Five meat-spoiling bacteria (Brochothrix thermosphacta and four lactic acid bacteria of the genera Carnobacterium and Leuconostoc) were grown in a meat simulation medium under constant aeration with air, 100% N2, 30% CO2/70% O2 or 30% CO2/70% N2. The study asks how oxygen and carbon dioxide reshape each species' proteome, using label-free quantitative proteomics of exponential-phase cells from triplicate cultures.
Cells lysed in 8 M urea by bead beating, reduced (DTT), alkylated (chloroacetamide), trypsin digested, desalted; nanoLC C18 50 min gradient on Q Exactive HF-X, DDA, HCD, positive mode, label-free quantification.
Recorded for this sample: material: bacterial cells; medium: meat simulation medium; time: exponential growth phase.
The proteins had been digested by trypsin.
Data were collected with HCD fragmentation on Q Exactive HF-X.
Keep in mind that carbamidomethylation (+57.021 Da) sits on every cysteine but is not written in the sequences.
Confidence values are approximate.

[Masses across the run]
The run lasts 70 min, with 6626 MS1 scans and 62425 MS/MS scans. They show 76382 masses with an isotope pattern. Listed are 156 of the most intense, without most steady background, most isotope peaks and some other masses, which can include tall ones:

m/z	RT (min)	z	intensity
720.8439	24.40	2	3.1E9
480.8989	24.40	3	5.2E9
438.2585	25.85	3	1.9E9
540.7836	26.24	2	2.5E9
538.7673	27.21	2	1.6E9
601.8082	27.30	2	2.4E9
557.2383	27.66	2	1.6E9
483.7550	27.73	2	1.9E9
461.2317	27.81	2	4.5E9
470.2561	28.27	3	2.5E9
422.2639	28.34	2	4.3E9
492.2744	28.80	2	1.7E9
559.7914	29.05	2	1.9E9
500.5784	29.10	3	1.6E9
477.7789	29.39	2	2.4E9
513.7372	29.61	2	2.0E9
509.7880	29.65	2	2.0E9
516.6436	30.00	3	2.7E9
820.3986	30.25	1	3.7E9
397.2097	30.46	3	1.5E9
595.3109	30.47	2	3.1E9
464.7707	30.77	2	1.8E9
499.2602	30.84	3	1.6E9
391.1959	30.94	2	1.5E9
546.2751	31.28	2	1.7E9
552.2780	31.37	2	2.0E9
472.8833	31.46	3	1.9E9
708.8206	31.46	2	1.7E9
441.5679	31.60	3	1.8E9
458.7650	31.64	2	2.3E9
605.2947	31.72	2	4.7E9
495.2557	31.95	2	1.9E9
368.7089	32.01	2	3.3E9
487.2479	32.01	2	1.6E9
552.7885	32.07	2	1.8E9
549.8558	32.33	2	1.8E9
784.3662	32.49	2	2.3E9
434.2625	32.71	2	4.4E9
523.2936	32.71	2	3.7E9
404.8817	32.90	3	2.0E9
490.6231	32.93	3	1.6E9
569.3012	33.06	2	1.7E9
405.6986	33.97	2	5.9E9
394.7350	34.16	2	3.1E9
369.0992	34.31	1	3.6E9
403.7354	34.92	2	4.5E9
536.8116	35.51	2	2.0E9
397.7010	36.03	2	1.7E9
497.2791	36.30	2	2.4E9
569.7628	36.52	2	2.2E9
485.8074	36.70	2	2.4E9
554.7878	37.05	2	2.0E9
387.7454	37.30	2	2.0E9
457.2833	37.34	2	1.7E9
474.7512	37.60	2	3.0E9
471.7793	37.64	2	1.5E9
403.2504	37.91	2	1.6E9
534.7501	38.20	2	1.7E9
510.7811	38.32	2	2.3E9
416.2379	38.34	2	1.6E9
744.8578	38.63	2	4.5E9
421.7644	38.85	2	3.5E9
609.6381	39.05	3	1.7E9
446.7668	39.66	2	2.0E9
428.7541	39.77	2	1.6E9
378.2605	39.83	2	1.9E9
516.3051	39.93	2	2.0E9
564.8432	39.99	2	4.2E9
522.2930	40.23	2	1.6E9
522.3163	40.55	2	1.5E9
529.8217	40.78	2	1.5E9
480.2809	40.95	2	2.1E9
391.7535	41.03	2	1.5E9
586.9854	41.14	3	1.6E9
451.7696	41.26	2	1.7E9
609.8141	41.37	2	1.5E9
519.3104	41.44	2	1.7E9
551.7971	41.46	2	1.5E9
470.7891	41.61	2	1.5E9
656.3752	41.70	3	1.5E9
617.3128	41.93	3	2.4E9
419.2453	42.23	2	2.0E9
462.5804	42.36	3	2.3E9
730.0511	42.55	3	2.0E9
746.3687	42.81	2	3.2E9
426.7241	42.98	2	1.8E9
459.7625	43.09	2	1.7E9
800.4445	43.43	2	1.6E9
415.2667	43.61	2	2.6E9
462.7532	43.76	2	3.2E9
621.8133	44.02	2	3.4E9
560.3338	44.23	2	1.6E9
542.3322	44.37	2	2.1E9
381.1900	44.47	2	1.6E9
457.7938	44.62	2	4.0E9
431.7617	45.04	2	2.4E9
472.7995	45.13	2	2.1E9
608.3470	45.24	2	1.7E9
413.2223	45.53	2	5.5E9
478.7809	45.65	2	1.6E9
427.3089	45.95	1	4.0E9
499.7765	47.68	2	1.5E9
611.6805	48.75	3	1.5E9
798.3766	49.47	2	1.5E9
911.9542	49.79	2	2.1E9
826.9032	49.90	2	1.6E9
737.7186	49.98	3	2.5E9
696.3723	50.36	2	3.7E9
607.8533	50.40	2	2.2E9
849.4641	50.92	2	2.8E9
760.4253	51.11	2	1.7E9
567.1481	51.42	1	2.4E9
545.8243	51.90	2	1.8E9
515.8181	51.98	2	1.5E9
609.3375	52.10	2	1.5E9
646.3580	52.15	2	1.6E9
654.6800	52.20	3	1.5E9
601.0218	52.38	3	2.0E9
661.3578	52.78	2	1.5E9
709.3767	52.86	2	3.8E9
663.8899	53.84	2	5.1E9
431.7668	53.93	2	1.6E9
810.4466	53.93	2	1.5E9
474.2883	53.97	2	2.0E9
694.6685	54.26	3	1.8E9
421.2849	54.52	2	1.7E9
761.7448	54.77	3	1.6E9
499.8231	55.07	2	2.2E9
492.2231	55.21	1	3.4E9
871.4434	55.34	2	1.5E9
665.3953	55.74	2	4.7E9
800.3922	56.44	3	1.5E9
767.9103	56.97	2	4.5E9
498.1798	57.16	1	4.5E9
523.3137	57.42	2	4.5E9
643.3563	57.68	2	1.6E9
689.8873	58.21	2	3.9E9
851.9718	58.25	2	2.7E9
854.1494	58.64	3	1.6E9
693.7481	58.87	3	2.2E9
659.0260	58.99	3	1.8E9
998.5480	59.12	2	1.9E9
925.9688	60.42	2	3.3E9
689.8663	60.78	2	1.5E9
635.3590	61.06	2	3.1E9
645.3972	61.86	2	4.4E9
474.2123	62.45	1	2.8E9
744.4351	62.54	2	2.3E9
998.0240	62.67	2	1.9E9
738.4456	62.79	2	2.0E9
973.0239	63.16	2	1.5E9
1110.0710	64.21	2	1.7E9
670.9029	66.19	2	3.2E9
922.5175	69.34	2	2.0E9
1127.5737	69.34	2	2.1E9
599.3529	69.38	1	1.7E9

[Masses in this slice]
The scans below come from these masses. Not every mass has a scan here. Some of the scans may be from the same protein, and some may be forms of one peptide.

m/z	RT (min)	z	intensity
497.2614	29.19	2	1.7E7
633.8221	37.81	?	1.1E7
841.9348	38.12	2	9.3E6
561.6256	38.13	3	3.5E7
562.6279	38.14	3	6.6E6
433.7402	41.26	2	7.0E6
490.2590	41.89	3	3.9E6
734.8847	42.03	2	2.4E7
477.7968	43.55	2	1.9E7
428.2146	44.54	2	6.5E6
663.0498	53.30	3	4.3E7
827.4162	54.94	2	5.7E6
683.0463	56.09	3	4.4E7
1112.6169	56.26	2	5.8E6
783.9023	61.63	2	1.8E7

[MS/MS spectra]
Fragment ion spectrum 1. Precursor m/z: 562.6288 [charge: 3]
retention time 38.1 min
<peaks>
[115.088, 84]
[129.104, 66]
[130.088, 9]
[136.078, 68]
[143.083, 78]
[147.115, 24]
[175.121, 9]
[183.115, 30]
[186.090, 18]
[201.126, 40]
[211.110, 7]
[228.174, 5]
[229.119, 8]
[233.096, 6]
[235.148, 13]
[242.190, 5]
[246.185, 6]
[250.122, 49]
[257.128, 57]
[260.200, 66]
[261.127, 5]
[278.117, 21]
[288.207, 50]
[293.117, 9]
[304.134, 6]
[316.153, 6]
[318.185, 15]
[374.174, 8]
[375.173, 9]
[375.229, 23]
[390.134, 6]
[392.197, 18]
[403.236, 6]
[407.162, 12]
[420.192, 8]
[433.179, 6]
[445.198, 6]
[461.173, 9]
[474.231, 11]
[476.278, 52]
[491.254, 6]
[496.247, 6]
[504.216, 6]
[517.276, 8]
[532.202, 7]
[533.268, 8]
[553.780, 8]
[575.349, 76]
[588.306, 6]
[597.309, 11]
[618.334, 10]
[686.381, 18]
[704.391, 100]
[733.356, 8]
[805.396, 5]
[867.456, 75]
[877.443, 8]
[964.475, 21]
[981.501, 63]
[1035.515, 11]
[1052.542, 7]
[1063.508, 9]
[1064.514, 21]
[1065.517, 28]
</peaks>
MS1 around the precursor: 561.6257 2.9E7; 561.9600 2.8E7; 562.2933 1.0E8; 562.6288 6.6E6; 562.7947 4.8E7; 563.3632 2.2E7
Shortlist:
1. EVYVKPYADTNDIR with an M+3 precursor (0.95)
Protein: Cell shape-determining protein MreC (mreC, A0AAW9K013)
Identified fragments: 136.08 (immonium Y), 175.12 (y1+), 201.13 (a2+), 211.11 (b2-H2O+), 229.12 (b2+), 288.21 (y2+), 374.17 (b3-H2O+), 403.24 (y3+), 491.25 (b4+), 517.28 (y4+), 533.27 (b9++), 618.33 (y5+), 733.36 (y6+), 1064.51 (y9+), 1065.52 (b9+)

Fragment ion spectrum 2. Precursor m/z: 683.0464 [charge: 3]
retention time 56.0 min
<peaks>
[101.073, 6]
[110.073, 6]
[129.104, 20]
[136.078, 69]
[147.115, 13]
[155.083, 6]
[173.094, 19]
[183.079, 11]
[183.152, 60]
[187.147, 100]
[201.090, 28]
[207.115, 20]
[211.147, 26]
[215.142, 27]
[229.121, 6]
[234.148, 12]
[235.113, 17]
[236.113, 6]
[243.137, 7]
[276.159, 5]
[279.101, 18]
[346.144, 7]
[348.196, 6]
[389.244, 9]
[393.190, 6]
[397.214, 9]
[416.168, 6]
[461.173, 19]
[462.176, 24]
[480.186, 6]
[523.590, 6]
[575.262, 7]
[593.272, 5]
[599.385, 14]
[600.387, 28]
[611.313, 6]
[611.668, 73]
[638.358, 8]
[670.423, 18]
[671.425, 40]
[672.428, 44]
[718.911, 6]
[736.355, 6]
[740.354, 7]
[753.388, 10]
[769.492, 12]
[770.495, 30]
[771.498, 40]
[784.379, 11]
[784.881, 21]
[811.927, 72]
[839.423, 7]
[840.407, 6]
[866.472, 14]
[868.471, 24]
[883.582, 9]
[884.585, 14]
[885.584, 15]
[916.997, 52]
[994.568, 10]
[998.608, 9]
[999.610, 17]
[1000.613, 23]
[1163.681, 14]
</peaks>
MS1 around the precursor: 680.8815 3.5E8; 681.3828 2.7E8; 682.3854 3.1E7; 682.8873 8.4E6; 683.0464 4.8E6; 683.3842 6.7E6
Shortlist:
1. TLPIGEVDEVKLDSFGLSK (0.99)
Protein: Cell shape-determining protein MreC (mreC, A0AAW9K013)
Identified fragments: 129.10 (y1-H2O+), 147.12 (y1+), 187.15 (a2+), 215.14 (b2+), 234.15 (y2+), 397.21 (int. PIGE), 611.31 (int. PIGEVD), 611.67 (y17+++), 638.36 (y6+), 736.36 (y7-NH3+), 753.39 (y7+), 811.93 (y15++), 866.47 (y8+), 868.47 (y16++), 917.00 (y17++), 994.57 (y9+)

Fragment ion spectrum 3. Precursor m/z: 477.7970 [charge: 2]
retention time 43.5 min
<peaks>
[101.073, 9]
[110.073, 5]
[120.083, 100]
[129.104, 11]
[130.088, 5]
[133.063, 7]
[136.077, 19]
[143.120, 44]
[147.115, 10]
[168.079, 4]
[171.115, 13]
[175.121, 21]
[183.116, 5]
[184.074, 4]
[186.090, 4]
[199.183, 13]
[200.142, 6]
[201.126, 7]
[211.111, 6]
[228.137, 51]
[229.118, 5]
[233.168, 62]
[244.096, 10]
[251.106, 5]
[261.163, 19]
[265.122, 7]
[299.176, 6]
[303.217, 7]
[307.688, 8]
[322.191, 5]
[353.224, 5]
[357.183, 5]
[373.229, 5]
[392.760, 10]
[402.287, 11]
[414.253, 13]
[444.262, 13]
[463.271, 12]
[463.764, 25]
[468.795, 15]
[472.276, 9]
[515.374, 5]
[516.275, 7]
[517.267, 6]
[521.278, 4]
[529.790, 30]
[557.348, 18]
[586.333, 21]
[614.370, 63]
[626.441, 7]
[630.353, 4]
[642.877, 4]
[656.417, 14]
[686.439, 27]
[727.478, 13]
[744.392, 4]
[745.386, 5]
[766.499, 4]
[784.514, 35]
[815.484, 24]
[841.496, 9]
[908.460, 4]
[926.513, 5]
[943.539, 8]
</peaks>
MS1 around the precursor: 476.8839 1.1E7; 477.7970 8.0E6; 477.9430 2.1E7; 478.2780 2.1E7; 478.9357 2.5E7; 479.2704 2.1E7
Shortlist:
1. INIPQTLR (0.90)
Protein: Transcriptional regulator MraZ (mraZ, A0AAW9JTF8)
Identified fragments: 101.07 (immonium Q), 175.12 (y1+), 200.14 (a2+), 211.11 (b2-NH3+), 228.14 (b2+), 299.18 (y5-NH3++), 307.69 (y5++), 468.80 (p-H2O++), 614.37 (y5+), 841.50 (y7+)
Another precursor seems to contribute: FLIDQEGNIVKR, 3+, precursor 477.94. Ions: 261.16 (b2+), 303.22 (y2+), 402.29 (y3+), 515.37 (y4+), 686.44 (y6+), 815.48 (y7+), 943.54 (y8+)

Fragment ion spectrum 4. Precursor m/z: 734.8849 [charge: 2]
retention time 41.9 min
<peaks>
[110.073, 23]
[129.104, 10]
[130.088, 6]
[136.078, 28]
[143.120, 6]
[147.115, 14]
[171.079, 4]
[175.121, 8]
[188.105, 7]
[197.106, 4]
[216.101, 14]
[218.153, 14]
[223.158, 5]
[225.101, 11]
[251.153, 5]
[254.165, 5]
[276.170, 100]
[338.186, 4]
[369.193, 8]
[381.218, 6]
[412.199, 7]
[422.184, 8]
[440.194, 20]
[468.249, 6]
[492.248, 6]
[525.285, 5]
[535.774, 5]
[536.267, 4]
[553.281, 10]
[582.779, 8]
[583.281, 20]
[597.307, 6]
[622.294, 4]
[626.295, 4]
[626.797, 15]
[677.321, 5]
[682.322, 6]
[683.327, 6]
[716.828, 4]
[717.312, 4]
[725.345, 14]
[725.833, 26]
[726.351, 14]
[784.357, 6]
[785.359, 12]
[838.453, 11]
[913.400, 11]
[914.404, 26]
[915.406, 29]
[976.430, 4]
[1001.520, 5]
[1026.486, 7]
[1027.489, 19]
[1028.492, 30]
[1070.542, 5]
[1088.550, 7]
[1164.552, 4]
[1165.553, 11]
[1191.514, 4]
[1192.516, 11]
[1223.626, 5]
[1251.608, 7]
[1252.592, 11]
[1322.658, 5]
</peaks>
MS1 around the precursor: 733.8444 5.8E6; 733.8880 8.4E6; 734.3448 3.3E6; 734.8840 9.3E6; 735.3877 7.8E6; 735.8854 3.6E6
Shortlist:
1. RPDLDAGIYSYAK (0.99)
Protein: Arginine-ornithine antiporter (arcD, A0AAW9JMN6)
Identified fragments: 129.10 (y1-H2O+), 130.09 (y1-NH3+), 136.08 (immonium Y), 147.12 (y1+), 218.15 (y2+), 254.17 (b2+), 369.19 (b3+), 381.22 (y3+), 468.25 (y4+), 535.77 (b10-H2O++), 536.27 (b10-NH3++), 597.31 (b5+), 838.45 (b8+), 1001.52 (b9+), 1070.54 (b10-H2O+), 1088.55 (b10+), 1223.63 (a11+), 1251.61 (b11+), 1322.66 (b12+)

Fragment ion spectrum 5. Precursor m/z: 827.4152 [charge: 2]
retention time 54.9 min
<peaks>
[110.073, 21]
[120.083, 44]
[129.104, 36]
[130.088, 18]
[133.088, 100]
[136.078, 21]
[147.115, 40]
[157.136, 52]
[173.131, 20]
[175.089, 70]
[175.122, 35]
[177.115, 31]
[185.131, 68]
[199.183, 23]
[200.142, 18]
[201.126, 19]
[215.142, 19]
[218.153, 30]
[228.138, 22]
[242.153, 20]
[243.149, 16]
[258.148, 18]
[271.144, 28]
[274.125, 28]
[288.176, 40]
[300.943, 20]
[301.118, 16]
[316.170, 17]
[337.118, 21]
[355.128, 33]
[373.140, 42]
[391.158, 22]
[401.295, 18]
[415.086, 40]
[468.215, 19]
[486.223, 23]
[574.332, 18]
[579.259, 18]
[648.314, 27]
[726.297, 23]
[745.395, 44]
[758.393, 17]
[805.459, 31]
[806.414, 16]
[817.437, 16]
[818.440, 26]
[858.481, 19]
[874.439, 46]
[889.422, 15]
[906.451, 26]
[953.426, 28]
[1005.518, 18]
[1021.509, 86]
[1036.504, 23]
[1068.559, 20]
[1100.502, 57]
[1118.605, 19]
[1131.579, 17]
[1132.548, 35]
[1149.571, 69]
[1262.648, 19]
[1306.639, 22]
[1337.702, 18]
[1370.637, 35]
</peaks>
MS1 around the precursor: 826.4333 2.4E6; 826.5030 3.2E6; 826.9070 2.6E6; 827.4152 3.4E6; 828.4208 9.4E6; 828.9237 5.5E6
Shortlist:
1. AIVGGGVFNLM[Oxidation]SDMAR (0.85)
Protein: Arginine-ornithine antiporter (arcD, A0AAW9JMN6)
Identified fragments: 120.08 (immonium F), 157.14 (a2+), 175.12 (y1+), 185.13 (b2+), 468.22 (y8-H2O++), 579.26 (y5+), 726.30 (y6+), 953.43 (y8+), 1036.50 (y9-CH4SO+), 1100.50 (y9+), 1306.64 (y13-CH4SO+), 1370.64 (y13+)

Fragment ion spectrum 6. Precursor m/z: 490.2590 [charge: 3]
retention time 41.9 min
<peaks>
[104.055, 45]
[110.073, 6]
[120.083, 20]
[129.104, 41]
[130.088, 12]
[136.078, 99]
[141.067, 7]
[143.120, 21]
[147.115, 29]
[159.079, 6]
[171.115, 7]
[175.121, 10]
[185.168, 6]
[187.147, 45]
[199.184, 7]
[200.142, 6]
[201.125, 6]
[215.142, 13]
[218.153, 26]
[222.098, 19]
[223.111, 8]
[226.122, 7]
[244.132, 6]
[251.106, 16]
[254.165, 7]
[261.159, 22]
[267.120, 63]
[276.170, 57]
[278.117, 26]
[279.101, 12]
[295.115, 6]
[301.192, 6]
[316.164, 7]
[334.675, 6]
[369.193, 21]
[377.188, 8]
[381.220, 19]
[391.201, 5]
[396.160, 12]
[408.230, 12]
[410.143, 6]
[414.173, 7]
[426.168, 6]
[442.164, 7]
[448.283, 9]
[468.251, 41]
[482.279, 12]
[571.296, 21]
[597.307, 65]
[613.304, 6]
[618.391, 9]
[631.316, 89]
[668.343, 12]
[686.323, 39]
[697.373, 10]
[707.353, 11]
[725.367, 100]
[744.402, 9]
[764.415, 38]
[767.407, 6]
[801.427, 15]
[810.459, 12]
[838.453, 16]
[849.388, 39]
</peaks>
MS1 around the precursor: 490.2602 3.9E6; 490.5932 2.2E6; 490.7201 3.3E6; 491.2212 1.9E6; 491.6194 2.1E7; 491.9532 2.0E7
The same neutral mass as scan 4, in a different charge state and at about the same time. Shared peaks include scan 4's b2+, b3+, b5+, b8+, y1+, y2+, y3+ and y4+.
Shortlist:
1. RPDLDAGIYSYAK (0.99)
Protein: Arginine-ornithine antiporter (arcD, A0AAW9JMN6)
Identified fragments: 129.10 (y1-H2O+), 130.09 (y1-NH3+), 136.08 (immonium Y), 143.12 (int. GI-CO), 147.12 (y1+), 171.12 (int. GI), 200.14 (y2-H2O+), 201.13 (y2-NH3+), 218.15 (y2+), 223.11 (int. YS-CO), 251.11 (int. YS), 254.17 (b2+), 316.16 (y5++), 334.68 (b6++), 369.19 (b3+), 381.22 (y3+), 396.16 (int. YSY-H2O), 414.17 (int. YSY), 468.25 (y4+), 482.28 (b4+), 597.31 (b5+), 613.30 (y5-H2O+), 631.32 (y5+), 668.34 (b6+), 697.37 (a7+), 707.35 (b7-H2O+), 725.37 (b7+), 744.40 (y6+), 801.43 (y7+), 810.46 (a8+), 838.45 (b8+)
Another precursor seems to contribute: MYDYFNK, 2+, precursor 490.72. Ions: 261.16 (y2+), 295.12 (b2+), 408.23 (y3+), 410.14 (b3+), 571.30 (y4+), 686.32 (y5+), 849.39 (y6+)

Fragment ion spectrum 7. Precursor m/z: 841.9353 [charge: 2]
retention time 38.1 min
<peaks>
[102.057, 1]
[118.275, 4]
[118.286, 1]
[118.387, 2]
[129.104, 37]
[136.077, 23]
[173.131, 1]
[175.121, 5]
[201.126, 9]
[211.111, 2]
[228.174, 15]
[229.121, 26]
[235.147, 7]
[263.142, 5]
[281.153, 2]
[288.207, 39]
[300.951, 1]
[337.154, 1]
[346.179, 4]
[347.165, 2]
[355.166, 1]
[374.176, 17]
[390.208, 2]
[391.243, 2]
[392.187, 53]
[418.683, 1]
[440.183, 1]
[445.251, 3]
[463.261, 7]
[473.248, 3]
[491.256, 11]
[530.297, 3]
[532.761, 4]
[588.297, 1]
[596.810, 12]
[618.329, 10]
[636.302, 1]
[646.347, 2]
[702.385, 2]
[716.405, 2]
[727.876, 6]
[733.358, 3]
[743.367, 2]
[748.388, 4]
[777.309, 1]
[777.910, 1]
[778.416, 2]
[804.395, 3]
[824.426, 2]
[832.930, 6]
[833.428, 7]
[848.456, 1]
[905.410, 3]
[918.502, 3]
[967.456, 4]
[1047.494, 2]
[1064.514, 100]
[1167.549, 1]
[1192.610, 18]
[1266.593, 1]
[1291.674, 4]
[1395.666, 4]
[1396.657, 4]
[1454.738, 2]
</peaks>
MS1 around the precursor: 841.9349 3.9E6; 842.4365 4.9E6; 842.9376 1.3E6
Shortlist:
1. EVYVKPYADTNDIR (0.99)
Protein: Cell shape-determining protein MreC (mreC, A0AAW9K013)
Identified fragments: 102.06 (a1+), 136.08 (immonium Y), 175.12 (y1+), 201.13 (a2+), 211.11 (b2-H2O+), 228.17 (int. VK), 229.12 (b2+), 235.15 (int. VY-CO), 263.14 (int. VY), 288.21 (y2+), 374.18 (b3-H2O+), 392.19 (b3+), 463.26 (a4+), 473.25 (b4-H2O+), 491.26 (b4+), 532.76 (y9++), 588.30 (y10-NH3++), 596.81 (y10++), 618.33 (y5+), 646.35 (y11++), 716.41 (b6+), 727.88 (y12++), 733.36 (y6+), 804.40 (y7+), 832.93 (p-H2O++), 833.43 (p-H2O++ 13C), 967.46 (y8+), 1047.49 (y9-NH3+), 1064.51 (y9+), 1192.61 (y10+), 1291.67 (y11+), 1395.67 (b12+), 1396.66 (b12+ 13C), 1454.74 (y12+)

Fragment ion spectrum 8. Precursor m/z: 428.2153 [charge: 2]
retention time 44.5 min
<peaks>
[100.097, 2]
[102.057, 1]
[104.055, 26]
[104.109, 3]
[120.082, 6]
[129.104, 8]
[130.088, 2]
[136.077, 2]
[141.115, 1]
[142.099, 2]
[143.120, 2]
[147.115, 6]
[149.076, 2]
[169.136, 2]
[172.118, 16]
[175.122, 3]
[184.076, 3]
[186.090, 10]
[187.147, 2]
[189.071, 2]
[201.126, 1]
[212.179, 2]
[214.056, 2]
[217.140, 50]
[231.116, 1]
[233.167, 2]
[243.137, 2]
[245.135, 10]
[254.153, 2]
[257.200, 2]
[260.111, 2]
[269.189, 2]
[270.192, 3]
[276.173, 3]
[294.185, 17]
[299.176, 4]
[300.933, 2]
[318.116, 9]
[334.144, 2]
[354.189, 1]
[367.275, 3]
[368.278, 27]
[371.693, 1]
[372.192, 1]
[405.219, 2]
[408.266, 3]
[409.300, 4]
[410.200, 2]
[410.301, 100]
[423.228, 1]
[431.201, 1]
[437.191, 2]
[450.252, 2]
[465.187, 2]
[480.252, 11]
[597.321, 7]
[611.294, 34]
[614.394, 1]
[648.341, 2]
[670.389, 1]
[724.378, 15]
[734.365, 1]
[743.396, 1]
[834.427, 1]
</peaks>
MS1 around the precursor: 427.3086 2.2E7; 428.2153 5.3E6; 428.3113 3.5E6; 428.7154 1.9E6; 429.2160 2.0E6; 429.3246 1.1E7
Shortlist:
1. MLMGEFK (0.99)
Protein: Transcriptional regulator MraZ (mraZ, A0AAW9JTF8)
Identified fragments: 102.06 (immonium E), 104.06 (immonium M), 120.08 (immonium F), 129.10 (y1-H2O+), 130.09 (y1-NH3+), 147.12 (y1+), 189.07 (int. MG), 217.14 (a2+), 245.14 (b2+), 276.17 (y2-H2O+), 294.19 (y2+), 318.12 (int. MGE), 334.14 (int. GEF), 405.22 (y3-H2O+), 423.23 (y3+), 431.20 (int. LMGE), 465.19 (int. MGEF), 480.25 (y4+), 611.29 (y5+), 724.38 (y6+)

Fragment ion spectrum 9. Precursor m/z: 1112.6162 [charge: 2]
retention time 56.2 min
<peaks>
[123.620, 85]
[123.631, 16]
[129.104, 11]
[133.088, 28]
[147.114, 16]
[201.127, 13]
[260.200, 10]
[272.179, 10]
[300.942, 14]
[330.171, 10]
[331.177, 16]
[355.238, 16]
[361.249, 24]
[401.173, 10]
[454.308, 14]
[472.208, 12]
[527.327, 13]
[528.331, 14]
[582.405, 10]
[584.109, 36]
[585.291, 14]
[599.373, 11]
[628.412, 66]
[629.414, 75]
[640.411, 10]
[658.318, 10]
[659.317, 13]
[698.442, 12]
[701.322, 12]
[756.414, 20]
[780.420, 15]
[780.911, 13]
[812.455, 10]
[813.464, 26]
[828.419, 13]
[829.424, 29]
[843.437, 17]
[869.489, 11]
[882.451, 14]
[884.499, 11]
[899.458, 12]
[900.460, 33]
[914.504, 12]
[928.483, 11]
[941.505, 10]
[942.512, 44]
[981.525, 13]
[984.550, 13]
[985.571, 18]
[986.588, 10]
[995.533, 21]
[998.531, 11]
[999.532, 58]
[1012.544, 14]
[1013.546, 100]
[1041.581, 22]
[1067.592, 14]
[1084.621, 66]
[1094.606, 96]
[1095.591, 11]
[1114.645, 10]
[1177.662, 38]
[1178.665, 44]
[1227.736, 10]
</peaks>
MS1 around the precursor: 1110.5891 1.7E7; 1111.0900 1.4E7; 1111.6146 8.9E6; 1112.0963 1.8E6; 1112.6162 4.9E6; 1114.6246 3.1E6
Shortlist: none found

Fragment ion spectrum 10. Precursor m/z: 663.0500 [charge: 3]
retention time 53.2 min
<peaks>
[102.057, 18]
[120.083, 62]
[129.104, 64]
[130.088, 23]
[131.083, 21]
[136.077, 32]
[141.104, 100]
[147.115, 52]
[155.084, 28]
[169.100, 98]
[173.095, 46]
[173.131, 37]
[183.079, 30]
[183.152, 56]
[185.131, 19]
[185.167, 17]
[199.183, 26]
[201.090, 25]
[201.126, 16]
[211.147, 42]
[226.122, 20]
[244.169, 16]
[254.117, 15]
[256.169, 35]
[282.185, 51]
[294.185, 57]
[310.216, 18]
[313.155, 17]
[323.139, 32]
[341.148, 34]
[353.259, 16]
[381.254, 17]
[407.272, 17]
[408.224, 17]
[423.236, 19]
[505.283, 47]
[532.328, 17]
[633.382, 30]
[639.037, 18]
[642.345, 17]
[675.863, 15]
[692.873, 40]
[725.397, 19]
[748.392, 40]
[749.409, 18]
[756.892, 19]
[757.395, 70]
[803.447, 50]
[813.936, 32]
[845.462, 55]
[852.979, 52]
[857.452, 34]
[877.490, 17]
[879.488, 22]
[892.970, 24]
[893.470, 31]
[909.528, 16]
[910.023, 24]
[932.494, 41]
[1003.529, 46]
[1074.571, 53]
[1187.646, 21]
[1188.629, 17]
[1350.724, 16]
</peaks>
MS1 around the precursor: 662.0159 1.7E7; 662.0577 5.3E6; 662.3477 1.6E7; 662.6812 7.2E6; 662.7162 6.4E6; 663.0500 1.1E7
Shortlist: no peptide assigned

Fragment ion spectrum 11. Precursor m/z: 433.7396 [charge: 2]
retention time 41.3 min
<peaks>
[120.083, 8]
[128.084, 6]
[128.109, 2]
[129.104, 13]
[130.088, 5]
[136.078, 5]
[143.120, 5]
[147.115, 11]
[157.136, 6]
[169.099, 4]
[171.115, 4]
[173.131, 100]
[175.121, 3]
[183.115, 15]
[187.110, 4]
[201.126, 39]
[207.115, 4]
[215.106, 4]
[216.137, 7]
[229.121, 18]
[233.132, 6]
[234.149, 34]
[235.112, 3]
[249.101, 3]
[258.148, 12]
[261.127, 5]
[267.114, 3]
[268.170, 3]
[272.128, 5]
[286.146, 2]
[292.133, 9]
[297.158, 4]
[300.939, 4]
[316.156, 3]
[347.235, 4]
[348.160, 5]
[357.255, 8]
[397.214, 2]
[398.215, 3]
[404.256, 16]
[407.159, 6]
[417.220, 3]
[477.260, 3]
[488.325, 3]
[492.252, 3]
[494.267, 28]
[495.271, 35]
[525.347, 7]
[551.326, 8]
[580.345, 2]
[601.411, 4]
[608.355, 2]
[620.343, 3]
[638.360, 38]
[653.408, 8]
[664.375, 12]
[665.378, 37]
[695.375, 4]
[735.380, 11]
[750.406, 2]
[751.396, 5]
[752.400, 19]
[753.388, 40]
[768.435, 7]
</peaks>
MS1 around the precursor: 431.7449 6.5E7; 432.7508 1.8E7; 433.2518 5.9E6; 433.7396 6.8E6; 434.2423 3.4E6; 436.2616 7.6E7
Compared with scan 2, the neutral mass is about 1180.65 Da lighter. Recurring here: scan 2's y1+, y2+, y6+ and y7+.
Shortlist:
1. LDSFGLSK (0.99)
Protein: Cell shape-determining protein MreC (mreC, A0AAW9K013)
Identified fragments: 120.08 (immonium F), 129.10 (y1-H2O+), 130.09 (y1-NH3+), 147.12 (y1+), 201.13 (a2+), 216.14 (y2-H2O+), 229.12 (b2+), 234.15 (y2+), 258.15 (int. GLS), 292.13 (int. SFG), 316.16 (b3+), 347.24 (y3+), 404.26 (y4+), 407.16 (int. DSFG), 551.33 (y5+), 620.34 (y6-H2O+), 638.36 (y6+), 735.38 (y7-H2O+), 753.39 (y7+)

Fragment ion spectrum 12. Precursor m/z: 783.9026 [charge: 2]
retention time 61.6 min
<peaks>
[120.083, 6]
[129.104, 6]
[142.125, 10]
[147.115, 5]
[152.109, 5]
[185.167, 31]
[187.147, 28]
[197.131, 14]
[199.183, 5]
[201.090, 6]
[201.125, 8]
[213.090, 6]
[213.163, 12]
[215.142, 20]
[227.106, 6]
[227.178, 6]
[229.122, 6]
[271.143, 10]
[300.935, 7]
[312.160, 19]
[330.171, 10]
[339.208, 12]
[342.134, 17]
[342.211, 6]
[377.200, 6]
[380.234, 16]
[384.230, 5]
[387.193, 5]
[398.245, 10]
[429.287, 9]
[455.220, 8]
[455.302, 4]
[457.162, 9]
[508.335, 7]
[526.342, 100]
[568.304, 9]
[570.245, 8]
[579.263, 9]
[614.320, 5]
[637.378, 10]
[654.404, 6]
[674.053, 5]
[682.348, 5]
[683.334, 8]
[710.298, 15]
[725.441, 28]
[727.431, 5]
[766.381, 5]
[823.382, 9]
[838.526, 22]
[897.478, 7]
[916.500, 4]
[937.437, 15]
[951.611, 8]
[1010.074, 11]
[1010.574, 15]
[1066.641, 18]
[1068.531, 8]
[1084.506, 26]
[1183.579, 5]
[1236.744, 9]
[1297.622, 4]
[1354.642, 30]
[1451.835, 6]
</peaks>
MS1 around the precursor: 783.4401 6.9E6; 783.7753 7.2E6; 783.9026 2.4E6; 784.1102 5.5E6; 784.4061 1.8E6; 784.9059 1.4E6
Shortlist:
1. IVGGGVFNLMSDMAR (0.99)
Protein: Arginine-ornithine antiporter (arcD, A0AAW9JMN6)
Identified fragments: 120.08 (immonium F), 185.17 (a2+), 213.16 (b2+), 271.14 (int. VGGG), 377.20 (y3+), 384.23 (b5+), 579.26 (y5+), 937.44 (y8+), 1084.51 (y9+), 1183.58 (y10+), 1297.62 (y12+), 1354.64 (y13+)

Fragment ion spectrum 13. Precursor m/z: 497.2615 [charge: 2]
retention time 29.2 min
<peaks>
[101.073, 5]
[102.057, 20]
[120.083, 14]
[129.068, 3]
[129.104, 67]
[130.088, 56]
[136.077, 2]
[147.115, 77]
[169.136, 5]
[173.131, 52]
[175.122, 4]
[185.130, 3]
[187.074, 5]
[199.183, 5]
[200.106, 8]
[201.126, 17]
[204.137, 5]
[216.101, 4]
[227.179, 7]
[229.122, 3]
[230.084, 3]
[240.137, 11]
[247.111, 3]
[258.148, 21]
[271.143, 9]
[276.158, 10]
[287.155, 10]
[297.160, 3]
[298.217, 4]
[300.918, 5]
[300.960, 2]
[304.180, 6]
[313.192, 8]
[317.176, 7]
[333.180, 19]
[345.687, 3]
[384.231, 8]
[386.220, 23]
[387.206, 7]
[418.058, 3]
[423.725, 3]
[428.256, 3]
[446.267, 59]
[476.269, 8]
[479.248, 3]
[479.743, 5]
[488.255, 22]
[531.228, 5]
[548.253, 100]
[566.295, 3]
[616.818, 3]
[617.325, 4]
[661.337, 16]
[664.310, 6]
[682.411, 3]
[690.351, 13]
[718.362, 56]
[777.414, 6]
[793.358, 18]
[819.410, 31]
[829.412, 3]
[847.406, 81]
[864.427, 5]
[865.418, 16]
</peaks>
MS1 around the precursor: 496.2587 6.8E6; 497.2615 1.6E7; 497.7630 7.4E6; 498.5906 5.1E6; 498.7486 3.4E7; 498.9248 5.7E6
Shortlist:
1. FREDLGEK (0.99)
Protein: Transcriptional regulator MraZ (mraZ, A0AAW9JTF8)
Identified fragments: 102.06 (immonium E), 120.08 (immonium F), 129.10 (y1-H2O+), 130.09 (y1-NH3+), 147.12 (y1+), 187.07 (int. GE), 201.13 (int. DL-CO), 229.12 (int. DL), 258.15 (y2-H2O+), 276.16 (y2+), 287.16 (b2-NH3+), 304.18 (b2+), 333.18 (y3+), 423.73 (y7++), 428.26 (y4-H2O+), 446.27 (y4+), 488.26 (p-H2O++), 531.23 (b4-NH3+), 548.25 (b4+), 661.34 (b5+), 718.36 (b6+), 819.41 (a7+), 829.41 (y7-NH3+), 847.41 (b7+)

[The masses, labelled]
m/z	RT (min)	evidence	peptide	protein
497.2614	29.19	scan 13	FREDLGEK	mraZ
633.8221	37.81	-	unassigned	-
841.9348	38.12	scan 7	EVYVKPYADTNDIR	mreC
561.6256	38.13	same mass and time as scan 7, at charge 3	EVYVKPYADTNDIR	mreC
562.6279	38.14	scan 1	EVYVKPYADTNDIR with an M+3 precursor	mreC
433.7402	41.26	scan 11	LDSFGLSK	mreC
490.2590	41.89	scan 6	RPDLDAGIYSYAK	arcD
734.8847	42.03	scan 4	RPDLDAGIYSYAK	arcD
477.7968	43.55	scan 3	INIPQTLR	mraZ
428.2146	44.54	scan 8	MLMGEFK	mraZ
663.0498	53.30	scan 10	unassigned	-
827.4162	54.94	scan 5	AIVGGGVFNLM[Oxidation]SDMAR	arcD
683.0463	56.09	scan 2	TLPIGEVDEVKLDSFGLSK	mreC
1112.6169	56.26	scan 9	unassigned	-
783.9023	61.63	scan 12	IVGGGVFNLMSDMAR	arcD

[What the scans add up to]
- Scans 1, 2, 7 and 11: 3 peptides of Cell shape-determining protein MreC (mreC, A0AAW9K013). These scans cover residues 238-270 of its 283 residues.
- Scans 3, 8 and 13: 3 peptides of Transcriptional regulator MraZ (mraZ, A0AAW9JTF8). These scans cover residues 1-7, 22-29 and 87-94 of its 143 residues.
- Scans 4, 5, 6 and 12: 3 peptides of Arginine-ornithine antiporter (arcD, A0AAW9JMN6). These scans cover residues 22-37 and 69-81 of its 477 residues.